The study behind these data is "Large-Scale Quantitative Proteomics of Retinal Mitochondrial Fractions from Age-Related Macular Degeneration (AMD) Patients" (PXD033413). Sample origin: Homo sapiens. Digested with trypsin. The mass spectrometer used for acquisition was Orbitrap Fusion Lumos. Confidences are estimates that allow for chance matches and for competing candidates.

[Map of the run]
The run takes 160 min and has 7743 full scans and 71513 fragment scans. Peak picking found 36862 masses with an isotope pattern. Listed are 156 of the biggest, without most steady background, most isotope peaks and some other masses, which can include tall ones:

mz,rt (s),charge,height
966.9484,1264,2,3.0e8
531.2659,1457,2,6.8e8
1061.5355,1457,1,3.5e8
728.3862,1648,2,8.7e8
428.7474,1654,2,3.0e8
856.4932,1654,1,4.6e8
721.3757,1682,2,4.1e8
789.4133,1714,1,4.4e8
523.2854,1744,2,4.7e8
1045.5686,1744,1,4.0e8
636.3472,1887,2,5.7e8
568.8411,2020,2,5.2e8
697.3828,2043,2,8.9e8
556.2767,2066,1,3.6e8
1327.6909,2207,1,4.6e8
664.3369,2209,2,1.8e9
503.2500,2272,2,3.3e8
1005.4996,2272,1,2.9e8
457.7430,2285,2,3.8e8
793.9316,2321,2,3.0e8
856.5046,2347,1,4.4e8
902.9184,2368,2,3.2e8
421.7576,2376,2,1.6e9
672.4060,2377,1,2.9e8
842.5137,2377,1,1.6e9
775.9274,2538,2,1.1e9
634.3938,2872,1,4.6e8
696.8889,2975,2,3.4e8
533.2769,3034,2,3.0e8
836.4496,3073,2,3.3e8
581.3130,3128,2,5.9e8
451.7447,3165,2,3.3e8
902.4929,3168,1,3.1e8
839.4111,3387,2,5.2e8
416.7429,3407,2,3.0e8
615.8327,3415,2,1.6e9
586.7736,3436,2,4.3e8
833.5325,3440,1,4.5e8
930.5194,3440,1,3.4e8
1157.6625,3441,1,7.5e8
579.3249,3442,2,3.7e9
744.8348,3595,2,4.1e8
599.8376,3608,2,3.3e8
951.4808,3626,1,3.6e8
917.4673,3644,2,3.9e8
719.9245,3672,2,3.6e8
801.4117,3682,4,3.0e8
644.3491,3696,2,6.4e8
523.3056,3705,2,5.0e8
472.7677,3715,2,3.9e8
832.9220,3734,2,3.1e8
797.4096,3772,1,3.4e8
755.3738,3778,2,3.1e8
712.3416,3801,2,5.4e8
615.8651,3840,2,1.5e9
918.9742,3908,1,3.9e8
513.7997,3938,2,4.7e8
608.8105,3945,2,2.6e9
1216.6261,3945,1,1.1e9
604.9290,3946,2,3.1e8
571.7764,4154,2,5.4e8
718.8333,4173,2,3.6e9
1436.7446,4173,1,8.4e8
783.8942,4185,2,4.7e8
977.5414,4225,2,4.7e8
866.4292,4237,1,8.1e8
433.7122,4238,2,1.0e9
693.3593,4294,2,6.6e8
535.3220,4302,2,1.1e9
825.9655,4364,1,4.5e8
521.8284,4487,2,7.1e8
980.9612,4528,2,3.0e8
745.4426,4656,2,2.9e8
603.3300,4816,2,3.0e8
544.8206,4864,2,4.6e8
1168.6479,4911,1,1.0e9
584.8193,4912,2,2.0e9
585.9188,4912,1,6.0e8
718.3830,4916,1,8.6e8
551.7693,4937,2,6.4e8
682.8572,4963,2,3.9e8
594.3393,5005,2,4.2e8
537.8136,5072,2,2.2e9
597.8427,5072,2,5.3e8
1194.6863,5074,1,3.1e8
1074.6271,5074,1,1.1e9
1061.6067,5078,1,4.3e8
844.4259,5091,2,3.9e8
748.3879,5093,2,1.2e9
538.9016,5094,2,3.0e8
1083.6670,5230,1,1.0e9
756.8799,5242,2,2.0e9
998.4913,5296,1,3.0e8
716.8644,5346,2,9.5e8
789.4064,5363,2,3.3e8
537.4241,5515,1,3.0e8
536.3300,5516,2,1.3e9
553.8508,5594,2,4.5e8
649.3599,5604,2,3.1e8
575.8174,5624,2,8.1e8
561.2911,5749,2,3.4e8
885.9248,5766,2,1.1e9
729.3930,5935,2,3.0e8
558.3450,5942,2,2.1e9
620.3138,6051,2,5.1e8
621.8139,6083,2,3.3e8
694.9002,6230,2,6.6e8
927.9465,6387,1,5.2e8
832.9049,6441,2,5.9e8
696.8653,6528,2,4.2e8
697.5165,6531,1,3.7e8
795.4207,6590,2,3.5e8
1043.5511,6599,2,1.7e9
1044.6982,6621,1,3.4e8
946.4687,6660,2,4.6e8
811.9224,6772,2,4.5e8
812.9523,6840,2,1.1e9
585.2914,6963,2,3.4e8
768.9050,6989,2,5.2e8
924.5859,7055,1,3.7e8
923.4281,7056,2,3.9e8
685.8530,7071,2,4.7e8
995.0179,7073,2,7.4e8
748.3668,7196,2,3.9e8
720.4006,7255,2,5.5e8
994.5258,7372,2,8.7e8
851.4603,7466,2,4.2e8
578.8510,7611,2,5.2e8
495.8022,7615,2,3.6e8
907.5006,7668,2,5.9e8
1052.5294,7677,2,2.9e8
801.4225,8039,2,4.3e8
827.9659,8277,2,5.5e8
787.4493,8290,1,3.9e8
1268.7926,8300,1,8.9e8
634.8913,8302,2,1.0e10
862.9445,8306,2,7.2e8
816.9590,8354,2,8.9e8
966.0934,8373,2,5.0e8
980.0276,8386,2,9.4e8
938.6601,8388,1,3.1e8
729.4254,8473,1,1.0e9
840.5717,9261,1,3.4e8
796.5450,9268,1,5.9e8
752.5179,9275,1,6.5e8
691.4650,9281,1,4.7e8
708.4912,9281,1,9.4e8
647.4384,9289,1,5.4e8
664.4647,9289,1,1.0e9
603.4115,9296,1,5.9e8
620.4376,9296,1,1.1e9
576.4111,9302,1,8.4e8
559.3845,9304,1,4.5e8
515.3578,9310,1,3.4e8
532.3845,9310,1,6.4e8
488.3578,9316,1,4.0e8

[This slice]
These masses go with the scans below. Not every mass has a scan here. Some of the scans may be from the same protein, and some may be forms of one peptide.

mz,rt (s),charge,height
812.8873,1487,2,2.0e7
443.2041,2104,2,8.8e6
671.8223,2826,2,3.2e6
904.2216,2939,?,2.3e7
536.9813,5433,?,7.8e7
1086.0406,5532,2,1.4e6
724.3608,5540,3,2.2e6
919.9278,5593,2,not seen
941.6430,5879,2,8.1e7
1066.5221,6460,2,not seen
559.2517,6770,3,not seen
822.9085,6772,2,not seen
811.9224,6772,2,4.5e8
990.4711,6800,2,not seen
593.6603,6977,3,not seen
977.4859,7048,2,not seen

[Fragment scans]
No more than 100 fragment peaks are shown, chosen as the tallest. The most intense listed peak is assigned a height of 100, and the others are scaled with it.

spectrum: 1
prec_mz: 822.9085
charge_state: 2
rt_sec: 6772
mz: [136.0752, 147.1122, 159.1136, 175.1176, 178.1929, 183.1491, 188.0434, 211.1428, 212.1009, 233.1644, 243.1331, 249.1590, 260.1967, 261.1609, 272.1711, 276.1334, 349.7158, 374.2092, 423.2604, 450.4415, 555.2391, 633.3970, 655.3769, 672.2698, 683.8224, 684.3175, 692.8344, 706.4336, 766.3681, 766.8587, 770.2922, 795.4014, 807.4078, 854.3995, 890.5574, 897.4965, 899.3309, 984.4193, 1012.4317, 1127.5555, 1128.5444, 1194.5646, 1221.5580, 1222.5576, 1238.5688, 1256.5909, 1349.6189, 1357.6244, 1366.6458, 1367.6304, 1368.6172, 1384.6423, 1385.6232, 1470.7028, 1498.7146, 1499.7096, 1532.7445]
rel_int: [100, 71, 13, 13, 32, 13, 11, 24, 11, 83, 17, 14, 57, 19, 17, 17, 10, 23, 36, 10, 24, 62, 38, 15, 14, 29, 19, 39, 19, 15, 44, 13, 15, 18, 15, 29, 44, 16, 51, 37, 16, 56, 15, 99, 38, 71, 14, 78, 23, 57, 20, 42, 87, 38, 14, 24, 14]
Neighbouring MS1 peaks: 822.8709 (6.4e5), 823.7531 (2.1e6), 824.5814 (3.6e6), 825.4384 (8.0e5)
Possible peptides:
  LFQEDDEIPLYLK + a sodium ion in place of a proton (+21.982 Da) (site open), strong
From: Cytochrome c oxidase subunit 7A2, mitochondrial (COX7A2, P14406)
Interpreted peaks:
ion	m/z
Y immonium	136.0752
y1	147.1122
int IP-CO	183.1491
int IP	211.1428
a2	233.1644
y2	260.1967
b2	261.1609
int FQ	276.1334
int PLY	374.2092
y3	423.2604
y5	633.3970
y11-H2O++	683.8224
y11-NH3++	684.3175
y11++	692.8344
y12++	766.3681
y7	897.4965
b7	899.3309
b8	1012.4317
y9	1127.5555
a10	1194.5646
b10	1222.5576
y10-H2O	1238.5688
y10	1256.5909
a11	1357.6244
y11-H2O	1366.6458
b11-H2O	1367.6304
b11-NH3	1368.6172
y11	1384.6423
b11	1385.6232
a12	1470.7028
b12	1498.7146
b12 iso1	1499.7096

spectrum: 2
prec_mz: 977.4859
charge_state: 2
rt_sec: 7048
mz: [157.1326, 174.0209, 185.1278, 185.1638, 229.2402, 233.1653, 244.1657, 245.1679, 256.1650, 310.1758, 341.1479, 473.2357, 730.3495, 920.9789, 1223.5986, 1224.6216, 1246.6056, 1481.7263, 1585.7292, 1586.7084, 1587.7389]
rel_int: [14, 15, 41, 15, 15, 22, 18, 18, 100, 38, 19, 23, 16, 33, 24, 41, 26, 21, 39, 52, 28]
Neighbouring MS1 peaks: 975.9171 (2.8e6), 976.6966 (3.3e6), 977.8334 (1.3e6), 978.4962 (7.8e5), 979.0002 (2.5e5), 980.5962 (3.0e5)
Possible peptides:
  LAALPENPPAIDWAYYK plus a sodium ion in place of a proton (+21.982 Da), site not determined, weak
From: ATP synthase peripheral stalk subunit d, mitochondrial (ATP5PD, O75947), if the peptide is right
Interpreted peaks:
ion	m/z
a2	157.1326
b2	185.1278
b3	256.1650
y2	310.1758
y3	473.2357
y5	730.3495
y10	1223.5986
b12	1224.6216
b14	1481.7263
y13	1585.7292

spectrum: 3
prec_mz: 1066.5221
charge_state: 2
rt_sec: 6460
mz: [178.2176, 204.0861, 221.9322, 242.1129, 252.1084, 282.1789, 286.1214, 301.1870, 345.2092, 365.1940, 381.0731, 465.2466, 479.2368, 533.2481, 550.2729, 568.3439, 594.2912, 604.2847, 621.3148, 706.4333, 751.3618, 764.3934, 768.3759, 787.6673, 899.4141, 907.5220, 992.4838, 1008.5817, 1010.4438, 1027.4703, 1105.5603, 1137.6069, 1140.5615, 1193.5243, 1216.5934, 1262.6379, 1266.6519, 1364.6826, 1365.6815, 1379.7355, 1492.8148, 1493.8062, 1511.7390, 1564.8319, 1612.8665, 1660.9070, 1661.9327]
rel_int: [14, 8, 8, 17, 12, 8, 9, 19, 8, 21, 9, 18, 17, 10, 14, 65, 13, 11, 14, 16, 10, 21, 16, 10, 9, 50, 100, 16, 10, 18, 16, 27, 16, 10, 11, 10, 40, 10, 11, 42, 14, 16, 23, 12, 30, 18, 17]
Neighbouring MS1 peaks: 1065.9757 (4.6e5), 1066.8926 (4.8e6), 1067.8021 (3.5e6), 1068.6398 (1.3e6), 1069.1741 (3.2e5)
Possible peptides:
  LNHNAAFMQIPMGLEGNFK, very strong
From: Elongation factor G, mitochondrial (GFM1, Q96RP9)
Interpreted peaks:
ion	m/z
int NH	252.1084
int PMG	286.1214
b3	365.1940
y4	465.2466
b4	479.2368
b5-NH3	533.2481
b5	550.2729
y5	594.2912
b6-NH3	604.2847
b6	621.3148
b7-NH3	751.3618
y7	764.3934
b7	768.3759
b8	899.4141
y9	992.4838
b9-NH3	1010.4438
b9	1027.4703
y10	1105.5603
b10	1140.5615
y11-NH3	1216.5934
y12	1364.6826
y12 iso1	1365.6815
y13	1511.7390

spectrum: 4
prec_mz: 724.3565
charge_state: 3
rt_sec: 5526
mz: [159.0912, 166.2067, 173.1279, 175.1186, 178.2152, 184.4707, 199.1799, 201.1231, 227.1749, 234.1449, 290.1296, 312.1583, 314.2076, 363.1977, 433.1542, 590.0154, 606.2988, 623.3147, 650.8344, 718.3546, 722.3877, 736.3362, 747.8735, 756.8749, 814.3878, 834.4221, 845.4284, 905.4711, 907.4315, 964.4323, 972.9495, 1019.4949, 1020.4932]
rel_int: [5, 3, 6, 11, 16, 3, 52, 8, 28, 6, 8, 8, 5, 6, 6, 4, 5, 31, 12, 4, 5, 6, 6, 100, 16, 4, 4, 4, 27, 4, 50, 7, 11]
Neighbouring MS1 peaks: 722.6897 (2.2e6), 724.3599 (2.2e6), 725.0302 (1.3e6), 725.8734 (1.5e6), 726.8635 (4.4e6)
Possible peptides:
  LIMWDPDRYGTTVPYTSR, very strong
From: MAGUK p55 subfamily member 2 (MPP2, Q14168)
Interpreted peaks:
ion	m/z
W immonium	159.0912
int TV-CO	173.1279
y1	175.1186
a2	199.1799
int TV	201.1231
b2	227.1749
y5++	312.1583
y3	363.1977
int MWD	433.1542
y5	623.3147
y11++	650.8344
precursor-H2O+++	718.3546
y6	722.3877
y13-H2O++	747.8735
y13++	756.8749
y14++	814.3878
y15++	907.4315
y16-NH3++	964.4323
y16++	972.9495
y17-H2O++	1020.4932

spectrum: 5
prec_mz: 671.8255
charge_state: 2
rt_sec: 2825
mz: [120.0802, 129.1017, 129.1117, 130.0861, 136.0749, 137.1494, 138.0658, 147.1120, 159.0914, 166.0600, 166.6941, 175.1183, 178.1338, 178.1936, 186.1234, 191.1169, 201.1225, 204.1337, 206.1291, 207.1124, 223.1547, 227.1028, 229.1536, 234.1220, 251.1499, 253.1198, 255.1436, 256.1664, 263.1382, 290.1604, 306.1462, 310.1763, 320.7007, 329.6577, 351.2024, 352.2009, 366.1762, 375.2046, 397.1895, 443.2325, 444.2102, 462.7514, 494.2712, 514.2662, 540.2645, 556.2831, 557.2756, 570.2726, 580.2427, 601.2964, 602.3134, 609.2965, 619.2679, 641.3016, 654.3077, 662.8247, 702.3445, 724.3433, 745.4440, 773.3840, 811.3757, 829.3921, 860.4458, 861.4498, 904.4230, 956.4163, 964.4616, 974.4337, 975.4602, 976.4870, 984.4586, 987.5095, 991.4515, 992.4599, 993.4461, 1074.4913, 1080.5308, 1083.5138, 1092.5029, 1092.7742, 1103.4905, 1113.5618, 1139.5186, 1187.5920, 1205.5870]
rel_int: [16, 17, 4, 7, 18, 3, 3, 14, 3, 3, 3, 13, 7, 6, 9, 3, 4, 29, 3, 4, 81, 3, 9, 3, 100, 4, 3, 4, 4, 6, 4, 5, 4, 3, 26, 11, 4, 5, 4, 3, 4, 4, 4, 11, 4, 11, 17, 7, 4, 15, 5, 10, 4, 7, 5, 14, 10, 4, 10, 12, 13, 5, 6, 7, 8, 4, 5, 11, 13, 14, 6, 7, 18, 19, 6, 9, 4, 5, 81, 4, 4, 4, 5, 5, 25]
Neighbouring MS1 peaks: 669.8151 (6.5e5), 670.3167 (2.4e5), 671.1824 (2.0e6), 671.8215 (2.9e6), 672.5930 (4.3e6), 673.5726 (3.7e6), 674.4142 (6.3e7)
Possible peptides:
  HLTSMATSYFGK, very strong
From: Golgi apparatus membrane protein TVP23 homolog B (TVP23B, Q9NYZ1) (or a close relative)
Interpreted peaks:
ion	m/z
F immonium	120.0802
y1-H2O	129.1017
y1-NH3	130.0861
Y immonium	136.0749
y1	147.1120
y2-H2O	186.1234
y2	204.1337
a2	223.1547
b2	251.1499
y3	351.2024
b3	352.2009
y4	514.2662
b5	570.2726
y5	601.2964
b6	641.3016
precursor-H2O++	662.8247
y6	702.3445
b7-H2O	724.3433
y7	773.3840
b8-H2O	811.3757
b8	829.3921
y8	904.4230
a9	964.4616
b9-H2O	974.4337
y9	991.4515
b9	992.4599
y10-H2O	1074.4913
y10	1092.5029
b10	1139.5186
y11-H2O	1187.5920
y11	1205.5870

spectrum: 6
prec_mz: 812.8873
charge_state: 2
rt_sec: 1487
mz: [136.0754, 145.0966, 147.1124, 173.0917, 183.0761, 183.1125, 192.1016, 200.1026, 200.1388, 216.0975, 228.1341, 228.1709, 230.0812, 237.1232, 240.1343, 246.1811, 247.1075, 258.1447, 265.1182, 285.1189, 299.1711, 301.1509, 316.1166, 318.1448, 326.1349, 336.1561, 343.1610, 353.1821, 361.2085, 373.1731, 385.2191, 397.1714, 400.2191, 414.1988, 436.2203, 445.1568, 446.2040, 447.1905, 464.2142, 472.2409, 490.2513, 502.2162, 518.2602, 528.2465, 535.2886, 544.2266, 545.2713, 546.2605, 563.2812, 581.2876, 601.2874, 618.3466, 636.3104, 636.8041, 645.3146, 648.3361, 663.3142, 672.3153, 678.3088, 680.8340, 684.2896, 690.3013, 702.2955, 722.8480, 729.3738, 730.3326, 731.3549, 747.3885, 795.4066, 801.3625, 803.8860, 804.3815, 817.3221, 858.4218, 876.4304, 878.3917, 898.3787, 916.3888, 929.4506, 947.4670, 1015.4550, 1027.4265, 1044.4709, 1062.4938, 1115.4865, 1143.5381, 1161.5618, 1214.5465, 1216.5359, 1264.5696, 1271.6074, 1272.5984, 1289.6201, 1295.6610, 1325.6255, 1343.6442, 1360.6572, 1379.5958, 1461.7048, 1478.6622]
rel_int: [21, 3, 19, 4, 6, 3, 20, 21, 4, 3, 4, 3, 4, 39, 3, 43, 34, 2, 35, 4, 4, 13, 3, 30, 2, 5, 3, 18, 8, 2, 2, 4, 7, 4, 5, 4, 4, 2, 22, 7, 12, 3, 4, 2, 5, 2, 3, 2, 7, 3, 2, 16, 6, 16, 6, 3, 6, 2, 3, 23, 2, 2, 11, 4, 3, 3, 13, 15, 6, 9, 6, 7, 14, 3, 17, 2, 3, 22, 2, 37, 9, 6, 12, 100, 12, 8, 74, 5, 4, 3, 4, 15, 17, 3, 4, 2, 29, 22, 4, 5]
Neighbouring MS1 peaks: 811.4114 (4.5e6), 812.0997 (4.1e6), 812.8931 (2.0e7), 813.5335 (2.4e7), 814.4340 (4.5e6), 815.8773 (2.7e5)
Possible peptides:
  YTAQVDAEEKEDVK, very strong
From: ATP synthase peripheral stalk subunit d, mitochondrial (ATP5PD, O75947)
Interpreted peaks:
ion	m/z
Y immonium	136.0754
int TA-CO	145.0966
y1	147.1124
int TA	173.0917
int AQ	200.1026
int QV-CO	200.1388
int QV	228.1341
y2-H2O	228.1709
a2	237.1232
int EK-H2O	240.1343
y2	246.1811
b2-H2O	247.1075
int EK	258.1447
b2	265.1182
int AQV	299.1711
int TAQ	301.1509
int DAE	316.1166
b3-H2O	318.1448
b3	336.1561
int QVD	343.1610
y3	361.2085
int KED	373.1731
int TAQV	400.2191
int AQVD	414.1988
a4	436.2203
int DAEE	445.1568
b4-H2O	446.2040
b4-NH3	447.1905
b4	464.2142
y4-H2O	472.2409
y4	490.2513
int EKED	502.2162
a5	535.2886
b5-H2O	545.2713
b5-NH3	546.2605
b5	563.2812
y10++	581.2876
y5	618.3466
y11-H2O++	636.3104
y11-NH3++	636.8041
y11++	645.3146
y12-NH3++	672.3153
b6	678.3088
y12++	680.8340
b12++	690.3013
y13-NH3++	722.8480
y6-H2O	729.3738
y13++	731.3549
y6	747.3885
precursor-H2O++	803.8860
precursor-NH3++	804.3815
y7-H2O	858.4218
y7	876.4304
b8	878.3917
y8-H2O	929.4506
y8	947.4670
y9	1062.4938
y10	1161.5618
b11	1264.5696
y11-H2O	1271.6074
y11-NH3	1272.5984
y11	1289.6201
y12	1360.6572
b12	1379.5958
y13	1461.7048
b13	1478.6622

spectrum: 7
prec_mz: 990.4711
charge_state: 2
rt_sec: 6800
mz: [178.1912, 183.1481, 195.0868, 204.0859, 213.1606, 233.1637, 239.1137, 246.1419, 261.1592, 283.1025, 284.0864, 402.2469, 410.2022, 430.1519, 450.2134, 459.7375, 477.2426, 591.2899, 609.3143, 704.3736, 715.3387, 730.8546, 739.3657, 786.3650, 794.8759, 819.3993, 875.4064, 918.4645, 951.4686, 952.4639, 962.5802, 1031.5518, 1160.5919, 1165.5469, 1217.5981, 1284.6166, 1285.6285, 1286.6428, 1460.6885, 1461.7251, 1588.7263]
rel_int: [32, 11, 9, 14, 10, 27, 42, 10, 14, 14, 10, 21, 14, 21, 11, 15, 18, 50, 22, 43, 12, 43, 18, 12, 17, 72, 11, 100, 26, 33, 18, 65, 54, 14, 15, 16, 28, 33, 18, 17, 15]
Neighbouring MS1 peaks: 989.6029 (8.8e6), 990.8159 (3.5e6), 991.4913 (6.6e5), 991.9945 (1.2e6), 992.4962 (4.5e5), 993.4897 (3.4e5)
Possible peptides: no peptide assigned

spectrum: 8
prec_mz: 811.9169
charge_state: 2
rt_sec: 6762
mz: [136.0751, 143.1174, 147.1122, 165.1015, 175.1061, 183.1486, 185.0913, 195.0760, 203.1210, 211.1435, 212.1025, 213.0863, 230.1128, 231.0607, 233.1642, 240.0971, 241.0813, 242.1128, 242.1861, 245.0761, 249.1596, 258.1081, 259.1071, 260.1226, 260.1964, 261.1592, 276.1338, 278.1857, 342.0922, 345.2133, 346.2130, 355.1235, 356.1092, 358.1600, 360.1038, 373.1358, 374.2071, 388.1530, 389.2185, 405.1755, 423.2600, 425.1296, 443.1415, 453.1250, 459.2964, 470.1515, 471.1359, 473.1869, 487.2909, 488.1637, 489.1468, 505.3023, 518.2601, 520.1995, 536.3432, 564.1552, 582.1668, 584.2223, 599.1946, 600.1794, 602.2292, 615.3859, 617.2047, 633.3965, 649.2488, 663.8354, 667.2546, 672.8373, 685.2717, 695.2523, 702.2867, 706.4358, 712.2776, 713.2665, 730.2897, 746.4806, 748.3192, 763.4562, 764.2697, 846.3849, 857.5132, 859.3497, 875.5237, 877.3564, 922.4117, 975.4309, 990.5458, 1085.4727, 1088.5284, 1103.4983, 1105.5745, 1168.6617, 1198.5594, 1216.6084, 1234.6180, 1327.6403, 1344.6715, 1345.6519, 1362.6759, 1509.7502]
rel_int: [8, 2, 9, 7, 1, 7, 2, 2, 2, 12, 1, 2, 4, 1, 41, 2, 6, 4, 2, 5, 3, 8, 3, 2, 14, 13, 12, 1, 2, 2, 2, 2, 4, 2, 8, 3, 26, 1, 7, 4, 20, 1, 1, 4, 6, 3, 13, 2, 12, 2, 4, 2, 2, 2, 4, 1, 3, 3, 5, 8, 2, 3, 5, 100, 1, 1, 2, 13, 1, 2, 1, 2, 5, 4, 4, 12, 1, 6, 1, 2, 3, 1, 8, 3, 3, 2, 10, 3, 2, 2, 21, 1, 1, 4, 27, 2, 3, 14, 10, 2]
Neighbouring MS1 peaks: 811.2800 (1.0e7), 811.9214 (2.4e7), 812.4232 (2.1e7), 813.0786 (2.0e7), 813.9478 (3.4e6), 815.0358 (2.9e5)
Against scan 1, this peptide measures about 21.98 Da lighter. Recurring here: scan 1's b2, y1, y2, y3 and y5. Moved by the same mass: that scan's b7 to 877.3564, y7 to 875.5237, y9 to 1105.5745, y10 to 1234.6180, y11 to 1362.6759.
Possible peptides:
  LFQEDDEIPLYLK, very strong
From: Cytochrome c oxidase subunit 7A2, mitochondrial (COX7A2, P14406)
Interpreted peaks:
ion	m/z
Y immonium	136.0751
y1	147.1122
int IP-CO	183.1486
int IP	211.1435
int QE-CO	230.1128
int DD	231.0607
a2	233.1642
int QE-H2O	240.0971
y2-H2O	242.1861
int ED	245.0761
int QE	258.1081
y2	260.1964
b2	261.1592
int FQ	276.1338
int EDD-H2O	342.0922
int QED-H2O	355.1235
int DEI	358.1600
int EDD	360.1038
int QED	373.1358
int PLY	374.2071
b3	389.2185
int FQE	405.1755
y3	423.2600
int DDEI	473.1869
int IPLY	487.2909
int QEDD	488.1637
int EDDE	489.1468
b4	518.2601
int FQED	520.1995
y4	536.3432
y5	633.3965
y11-H2O++	672.8373
y6	746.4806
b6	748.3192
y7-H2O	857.5132
b7-H2O	859.3497
y7	875.5237
b7	877.3564
y8	990.5458
y9	1105.5745
y10-H2O	1216.6084
y10	1234.6180
y11-H2O	1344.6715
y11	1362.6759
y12	1509.7502

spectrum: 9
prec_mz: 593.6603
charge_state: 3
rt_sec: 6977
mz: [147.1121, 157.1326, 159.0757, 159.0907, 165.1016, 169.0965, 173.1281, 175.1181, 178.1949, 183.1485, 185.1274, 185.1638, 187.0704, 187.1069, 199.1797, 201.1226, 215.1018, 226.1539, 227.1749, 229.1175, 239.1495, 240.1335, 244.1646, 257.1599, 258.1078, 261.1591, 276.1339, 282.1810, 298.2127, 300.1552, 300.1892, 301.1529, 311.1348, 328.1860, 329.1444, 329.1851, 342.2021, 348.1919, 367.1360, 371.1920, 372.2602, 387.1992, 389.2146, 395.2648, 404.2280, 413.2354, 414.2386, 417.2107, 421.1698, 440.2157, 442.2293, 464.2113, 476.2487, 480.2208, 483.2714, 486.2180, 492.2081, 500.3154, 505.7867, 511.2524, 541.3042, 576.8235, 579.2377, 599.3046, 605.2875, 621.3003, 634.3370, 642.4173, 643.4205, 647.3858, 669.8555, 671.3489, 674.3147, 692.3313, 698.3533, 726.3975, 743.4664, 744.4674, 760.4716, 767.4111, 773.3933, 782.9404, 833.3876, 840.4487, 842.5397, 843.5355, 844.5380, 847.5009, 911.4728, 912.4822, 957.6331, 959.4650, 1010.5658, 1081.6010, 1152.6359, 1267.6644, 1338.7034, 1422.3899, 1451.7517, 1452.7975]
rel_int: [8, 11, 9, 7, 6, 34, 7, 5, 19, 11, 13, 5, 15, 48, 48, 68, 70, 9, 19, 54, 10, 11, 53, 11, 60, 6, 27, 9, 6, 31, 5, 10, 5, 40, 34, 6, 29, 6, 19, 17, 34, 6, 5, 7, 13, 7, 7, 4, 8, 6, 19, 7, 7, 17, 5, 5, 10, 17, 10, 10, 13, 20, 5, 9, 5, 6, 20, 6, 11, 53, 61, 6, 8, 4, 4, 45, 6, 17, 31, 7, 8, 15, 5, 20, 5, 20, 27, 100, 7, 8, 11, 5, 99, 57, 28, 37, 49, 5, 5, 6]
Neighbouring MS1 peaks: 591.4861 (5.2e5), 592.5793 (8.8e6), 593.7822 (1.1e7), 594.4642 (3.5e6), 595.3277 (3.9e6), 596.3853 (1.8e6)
Possible peptides:
  VDIIADAAYSIFQKPK, very strong
From: Hydroxysteroid dehydrogenase-like protein 2 (HSDL2, Q6YN16)
Interpreted peaks:
ion	m/z
y1	147.1121
int IA-CO	157.1326
int AD-CO	159.0757
int SI-CO	173.1281
int IA	185.1274
int AD	187.0704
a2	187.1069
int II-CO	199.1797
int SI	201.1226
b2	215.1018
y2-H2O	226.1539
int II	227.1749
int DI	229.1175
y2	244.1646
int QK	257.1599
int ADA	258.1078
int IF	261.1591
int FQ	276.1339
int IIA	298.2127
int IAD	300.1552
a3	300.1892
b3	328.1860
int ADAA	329.1444
int DII	342.2021
int SIF	348.1919
int IADA	371.1920
y3	372.2602
int IFQ	389.2146
int FQK	404.2280
int DIIA	413.2354
int DAAY	421.1698
int SIFQ	476.2487
y4	500.3154
y8++	505.7867
int YSIF	511.2524
y9++	541.3042
y10++	576.8235
y11++	634.3370
y5	647.3858
y12++	669.8555
y13++	726.3975
y6	760.4716
y14++	782.9404
y15++	840.4487
y7	847.5009
y8	1010.5658
y9	1081.6010
y10	1152.6359
y11	1267.6644
y12	1338.7034

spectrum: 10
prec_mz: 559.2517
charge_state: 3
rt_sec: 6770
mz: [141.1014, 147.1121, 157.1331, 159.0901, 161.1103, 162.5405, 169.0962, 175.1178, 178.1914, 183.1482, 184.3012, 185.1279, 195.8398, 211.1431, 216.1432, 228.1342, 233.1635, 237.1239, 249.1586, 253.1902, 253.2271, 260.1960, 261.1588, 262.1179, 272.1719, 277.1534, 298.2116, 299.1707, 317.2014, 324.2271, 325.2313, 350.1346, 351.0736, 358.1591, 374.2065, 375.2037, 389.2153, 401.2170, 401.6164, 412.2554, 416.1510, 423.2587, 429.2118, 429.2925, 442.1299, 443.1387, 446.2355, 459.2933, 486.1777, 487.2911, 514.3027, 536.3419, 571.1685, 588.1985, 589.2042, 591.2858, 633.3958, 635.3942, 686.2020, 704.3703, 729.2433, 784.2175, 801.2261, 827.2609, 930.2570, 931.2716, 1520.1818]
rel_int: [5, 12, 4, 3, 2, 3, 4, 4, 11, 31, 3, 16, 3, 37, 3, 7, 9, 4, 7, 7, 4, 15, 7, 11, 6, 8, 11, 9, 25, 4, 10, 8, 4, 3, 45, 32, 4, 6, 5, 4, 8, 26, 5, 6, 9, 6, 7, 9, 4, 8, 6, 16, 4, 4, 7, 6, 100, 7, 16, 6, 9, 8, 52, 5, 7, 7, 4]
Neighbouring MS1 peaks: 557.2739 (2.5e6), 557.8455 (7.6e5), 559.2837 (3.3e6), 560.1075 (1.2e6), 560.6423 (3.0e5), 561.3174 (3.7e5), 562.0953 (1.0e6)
Compared with scan 8, the neutral mass is about 52.91 Da heavier. Shared peaks include that scan's b2, b3, y1, y2, y3, y4 and y5. Shifted by that mass: that scan's b4 to 571.1685, b6 to 801.2261, b7 to 930.2570.
Possible peptides:
  LFQEDDEIPLYLK with an iron(III) ion in place of three protons (+52.911 Da) (unlocalised), strong
From: Cytochrome c oxidase subunit 7A2, mitochondrial (COX7A2, P14406)
Interpreted peaks:
ion	m/z
y1	147.1121
a2	233.1635
y2	260.1960
b2	261.1588
y5++	317.2014
int IPL	324.2271
int DEI	358.1591
int PLY	374.2065
b3	389.2153
y3	423.2587
int IPLY	487.2911
y4	536.3419
b4	571.1685
y5	633.3958
b5	686.2020
b6	801.2261
b7	930.2570

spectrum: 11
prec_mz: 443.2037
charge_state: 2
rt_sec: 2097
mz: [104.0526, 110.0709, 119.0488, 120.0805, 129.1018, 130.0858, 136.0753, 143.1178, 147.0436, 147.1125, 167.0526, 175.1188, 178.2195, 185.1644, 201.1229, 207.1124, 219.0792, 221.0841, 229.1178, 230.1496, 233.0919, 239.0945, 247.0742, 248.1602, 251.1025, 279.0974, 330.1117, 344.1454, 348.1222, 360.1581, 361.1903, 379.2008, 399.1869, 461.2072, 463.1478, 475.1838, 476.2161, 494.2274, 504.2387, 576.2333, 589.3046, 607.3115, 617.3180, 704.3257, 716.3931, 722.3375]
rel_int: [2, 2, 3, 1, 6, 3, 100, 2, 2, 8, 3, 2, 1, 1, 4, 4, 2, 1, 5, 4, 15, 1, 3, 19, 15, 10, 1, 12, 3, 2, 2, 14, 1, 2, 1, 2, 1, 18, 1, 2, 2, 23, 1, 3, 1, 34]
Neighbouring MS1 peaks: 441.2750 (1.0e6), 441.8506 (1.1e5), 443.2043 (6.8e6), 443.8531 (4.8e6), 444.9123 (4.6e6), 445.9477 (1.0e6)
Possible peptides:
  YDIDMTK, very strong
From: NADH dehydrogenase [ubiquinone] iron-sulfur protein 8, mitochondrial (NDUFS8, O00217)
Interpreted peaks:
ion	m/z
M immonium	104.0526
y1-H2O	129.1018
y1-NH3	130.0858
Y immonium	136.0753
y1	147.1125
int DI-CO	201.1229
int DM-CO	219.0792
int DI	229.1178
y2-H2O	230.1496
int DM	247.0742
y2	248.1602
a2	251.1025
b2	279.0974
int DMT-H2O	330.1117
int DID	344.1454
int DMT	348.1222
int IDM	360.1581
y3-H2O	361.1903
y3	379.2008
int IDMT	461.2072
int DIDM	475.1838
y4-H2O	476.2161
y4	494.2274
y5-H2O	589.3046
y5	607.3115
y6-H2O	704.3257
y6	722.3375

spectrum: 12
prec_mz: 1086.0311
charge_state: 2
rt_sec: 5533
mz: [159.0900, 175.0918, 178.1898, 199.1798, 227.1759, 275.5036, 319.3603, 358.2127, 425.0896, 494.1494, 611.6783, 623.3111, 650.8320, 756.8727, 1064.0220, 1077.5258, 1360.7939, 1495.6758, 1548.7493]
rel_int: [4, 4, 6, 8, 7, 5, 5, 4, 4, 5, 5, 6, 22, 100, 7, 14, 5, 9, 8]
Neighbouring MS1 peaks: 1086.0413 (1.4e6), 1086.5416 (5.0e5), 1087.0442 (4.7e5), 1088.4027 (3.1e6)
Same neutral mass as scan 4, in a different charge state and at about the same time. Shared peaks include that scan's b2, y5, y11++ and y13++.
Possible peptides:
  LIMWDPDRYGTTVPYTSR, strong
From: MAGUK p55 subfamily member 2 (MPP2, Q14168)
Interpreted peaks:
ion	m/z
W immonium	159.0900
a2	199.1798
b2	227.1759
b3	358.2127
y5	623.3111
y11++	650.8320
y13++	756.8727
precursor-NH3++	1077.5258
b13	1548.7493

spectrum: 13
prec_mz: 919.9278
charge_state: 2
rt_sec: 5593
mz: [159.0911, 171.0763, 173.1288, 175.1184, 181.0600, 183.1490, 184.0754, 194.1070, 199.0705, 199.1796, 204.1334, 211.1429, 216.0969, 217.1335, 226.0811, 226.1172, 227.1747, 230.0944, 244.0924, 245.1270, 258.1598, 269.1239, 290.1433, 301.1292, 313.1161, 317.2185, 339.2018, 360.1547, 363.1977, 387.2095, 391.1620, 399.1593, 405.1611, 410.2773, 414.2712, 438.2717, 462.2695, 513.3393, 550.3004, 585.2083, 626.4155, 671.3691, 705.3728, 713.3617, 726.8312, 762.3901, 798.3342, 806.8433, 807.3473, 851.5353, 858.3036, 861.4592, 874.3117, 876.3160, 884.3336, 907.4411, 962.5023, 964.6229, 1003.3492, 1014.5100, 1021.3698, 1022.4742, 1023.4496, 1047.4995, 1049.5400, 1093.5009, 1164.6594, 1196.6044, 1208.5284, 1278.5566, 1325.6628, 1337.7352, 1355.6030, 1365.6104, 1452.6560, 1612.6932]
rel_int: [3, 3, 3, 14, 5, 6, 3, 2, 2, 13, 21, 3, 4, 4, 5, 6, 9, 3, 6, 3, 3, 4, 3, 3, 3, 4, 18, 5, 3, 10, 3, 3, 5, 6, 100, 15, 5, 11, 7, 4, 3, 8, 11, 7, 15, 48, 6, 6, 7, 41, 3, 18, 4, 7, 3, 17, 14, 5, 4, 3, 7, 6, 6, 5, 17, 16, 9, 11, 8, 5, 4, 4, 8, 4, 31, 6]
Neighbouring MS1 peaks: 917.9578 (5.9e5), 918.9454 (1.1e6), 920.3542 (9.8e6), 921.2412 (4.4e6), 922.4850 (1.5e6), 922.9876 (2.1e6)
Possible peptides:
  ILC(cam)PFDADGHYFIDR, very strong
From: BTB/POZ domain-containing protein KCTD4 (KCTD4, Q8WVF5)
Interpreted peaks:
ion	m/z
y1	175.1184
a2	199.1796
b2	227.1747
int ADG	244.0924
y2	290.1433
int PFD	360.1547
b3	387.2095
int C(cam)PF	405.1611
y4	550.3004
y5	713.3617
y12++	726.8312
y13-NH3++	798.3342
y13++	806.8433
y13++ iso1	807.3473
y7	907.4411
y8	1022.4742
y9	1093.5009
y10	1208.5284
y11	1355.6030
y12	1452.6560
y13	1612.6932
Likely interfering peptide: ESGYC(cam)TGHEPDSLEFSTVGGWVSTR/3 at m/z 920.07, with y3 363.1977, y4 462.2695, y6 705.3728, y7 762.3901, y8 861.4592, y9 962.5023, b9 1021.3698, y10 1049.5400, y11 1196.6044

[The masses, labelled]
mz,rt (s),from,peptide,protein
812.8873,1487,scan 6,YTAQVDAEEKEDVK,ATP5PD
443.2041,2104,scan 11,YDIDMTK,NDUFS8
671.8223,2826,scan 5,HLTSMATSYFGK,TVP23B (or a close relative)
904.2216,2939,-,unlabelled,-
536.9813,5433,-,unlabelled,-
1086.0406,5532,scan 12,LIMWDPDRYGTTVPYTSR,MPP2
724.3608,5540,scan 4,LIMWDPDRYGTTVPYTSR,MPP2
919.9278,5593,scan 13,ILC(cam)PFDADGHYFIDR,KCTD4
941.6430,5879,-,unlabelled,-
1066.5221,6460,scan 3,LNHNAAFMQIPMGLEGNFK,GFM1
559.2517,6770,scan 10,"LFQEDDEIPLYLK plus an iron(III) ion in place of three protons (+52.911 Da), site not determined",COX7A2
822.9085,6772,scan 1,LFQEDDEIPLYLK with a sodium ion in place of a proton (+21.982 Da) (unlocalised),COX7A2
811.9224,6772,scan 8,LFQEDDEIPLYLK,COX7A2
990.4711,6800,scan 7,unlabelled,-
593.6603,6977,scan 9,VDIIADAAYSIFQKPK,HSDL2
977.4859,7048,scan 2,LAALPENPPAIDWAYYK with a sodium ion in place of a proton (+21.982 Da); the site is not settled (only a guess),"ATP5PD, if the peptide is right"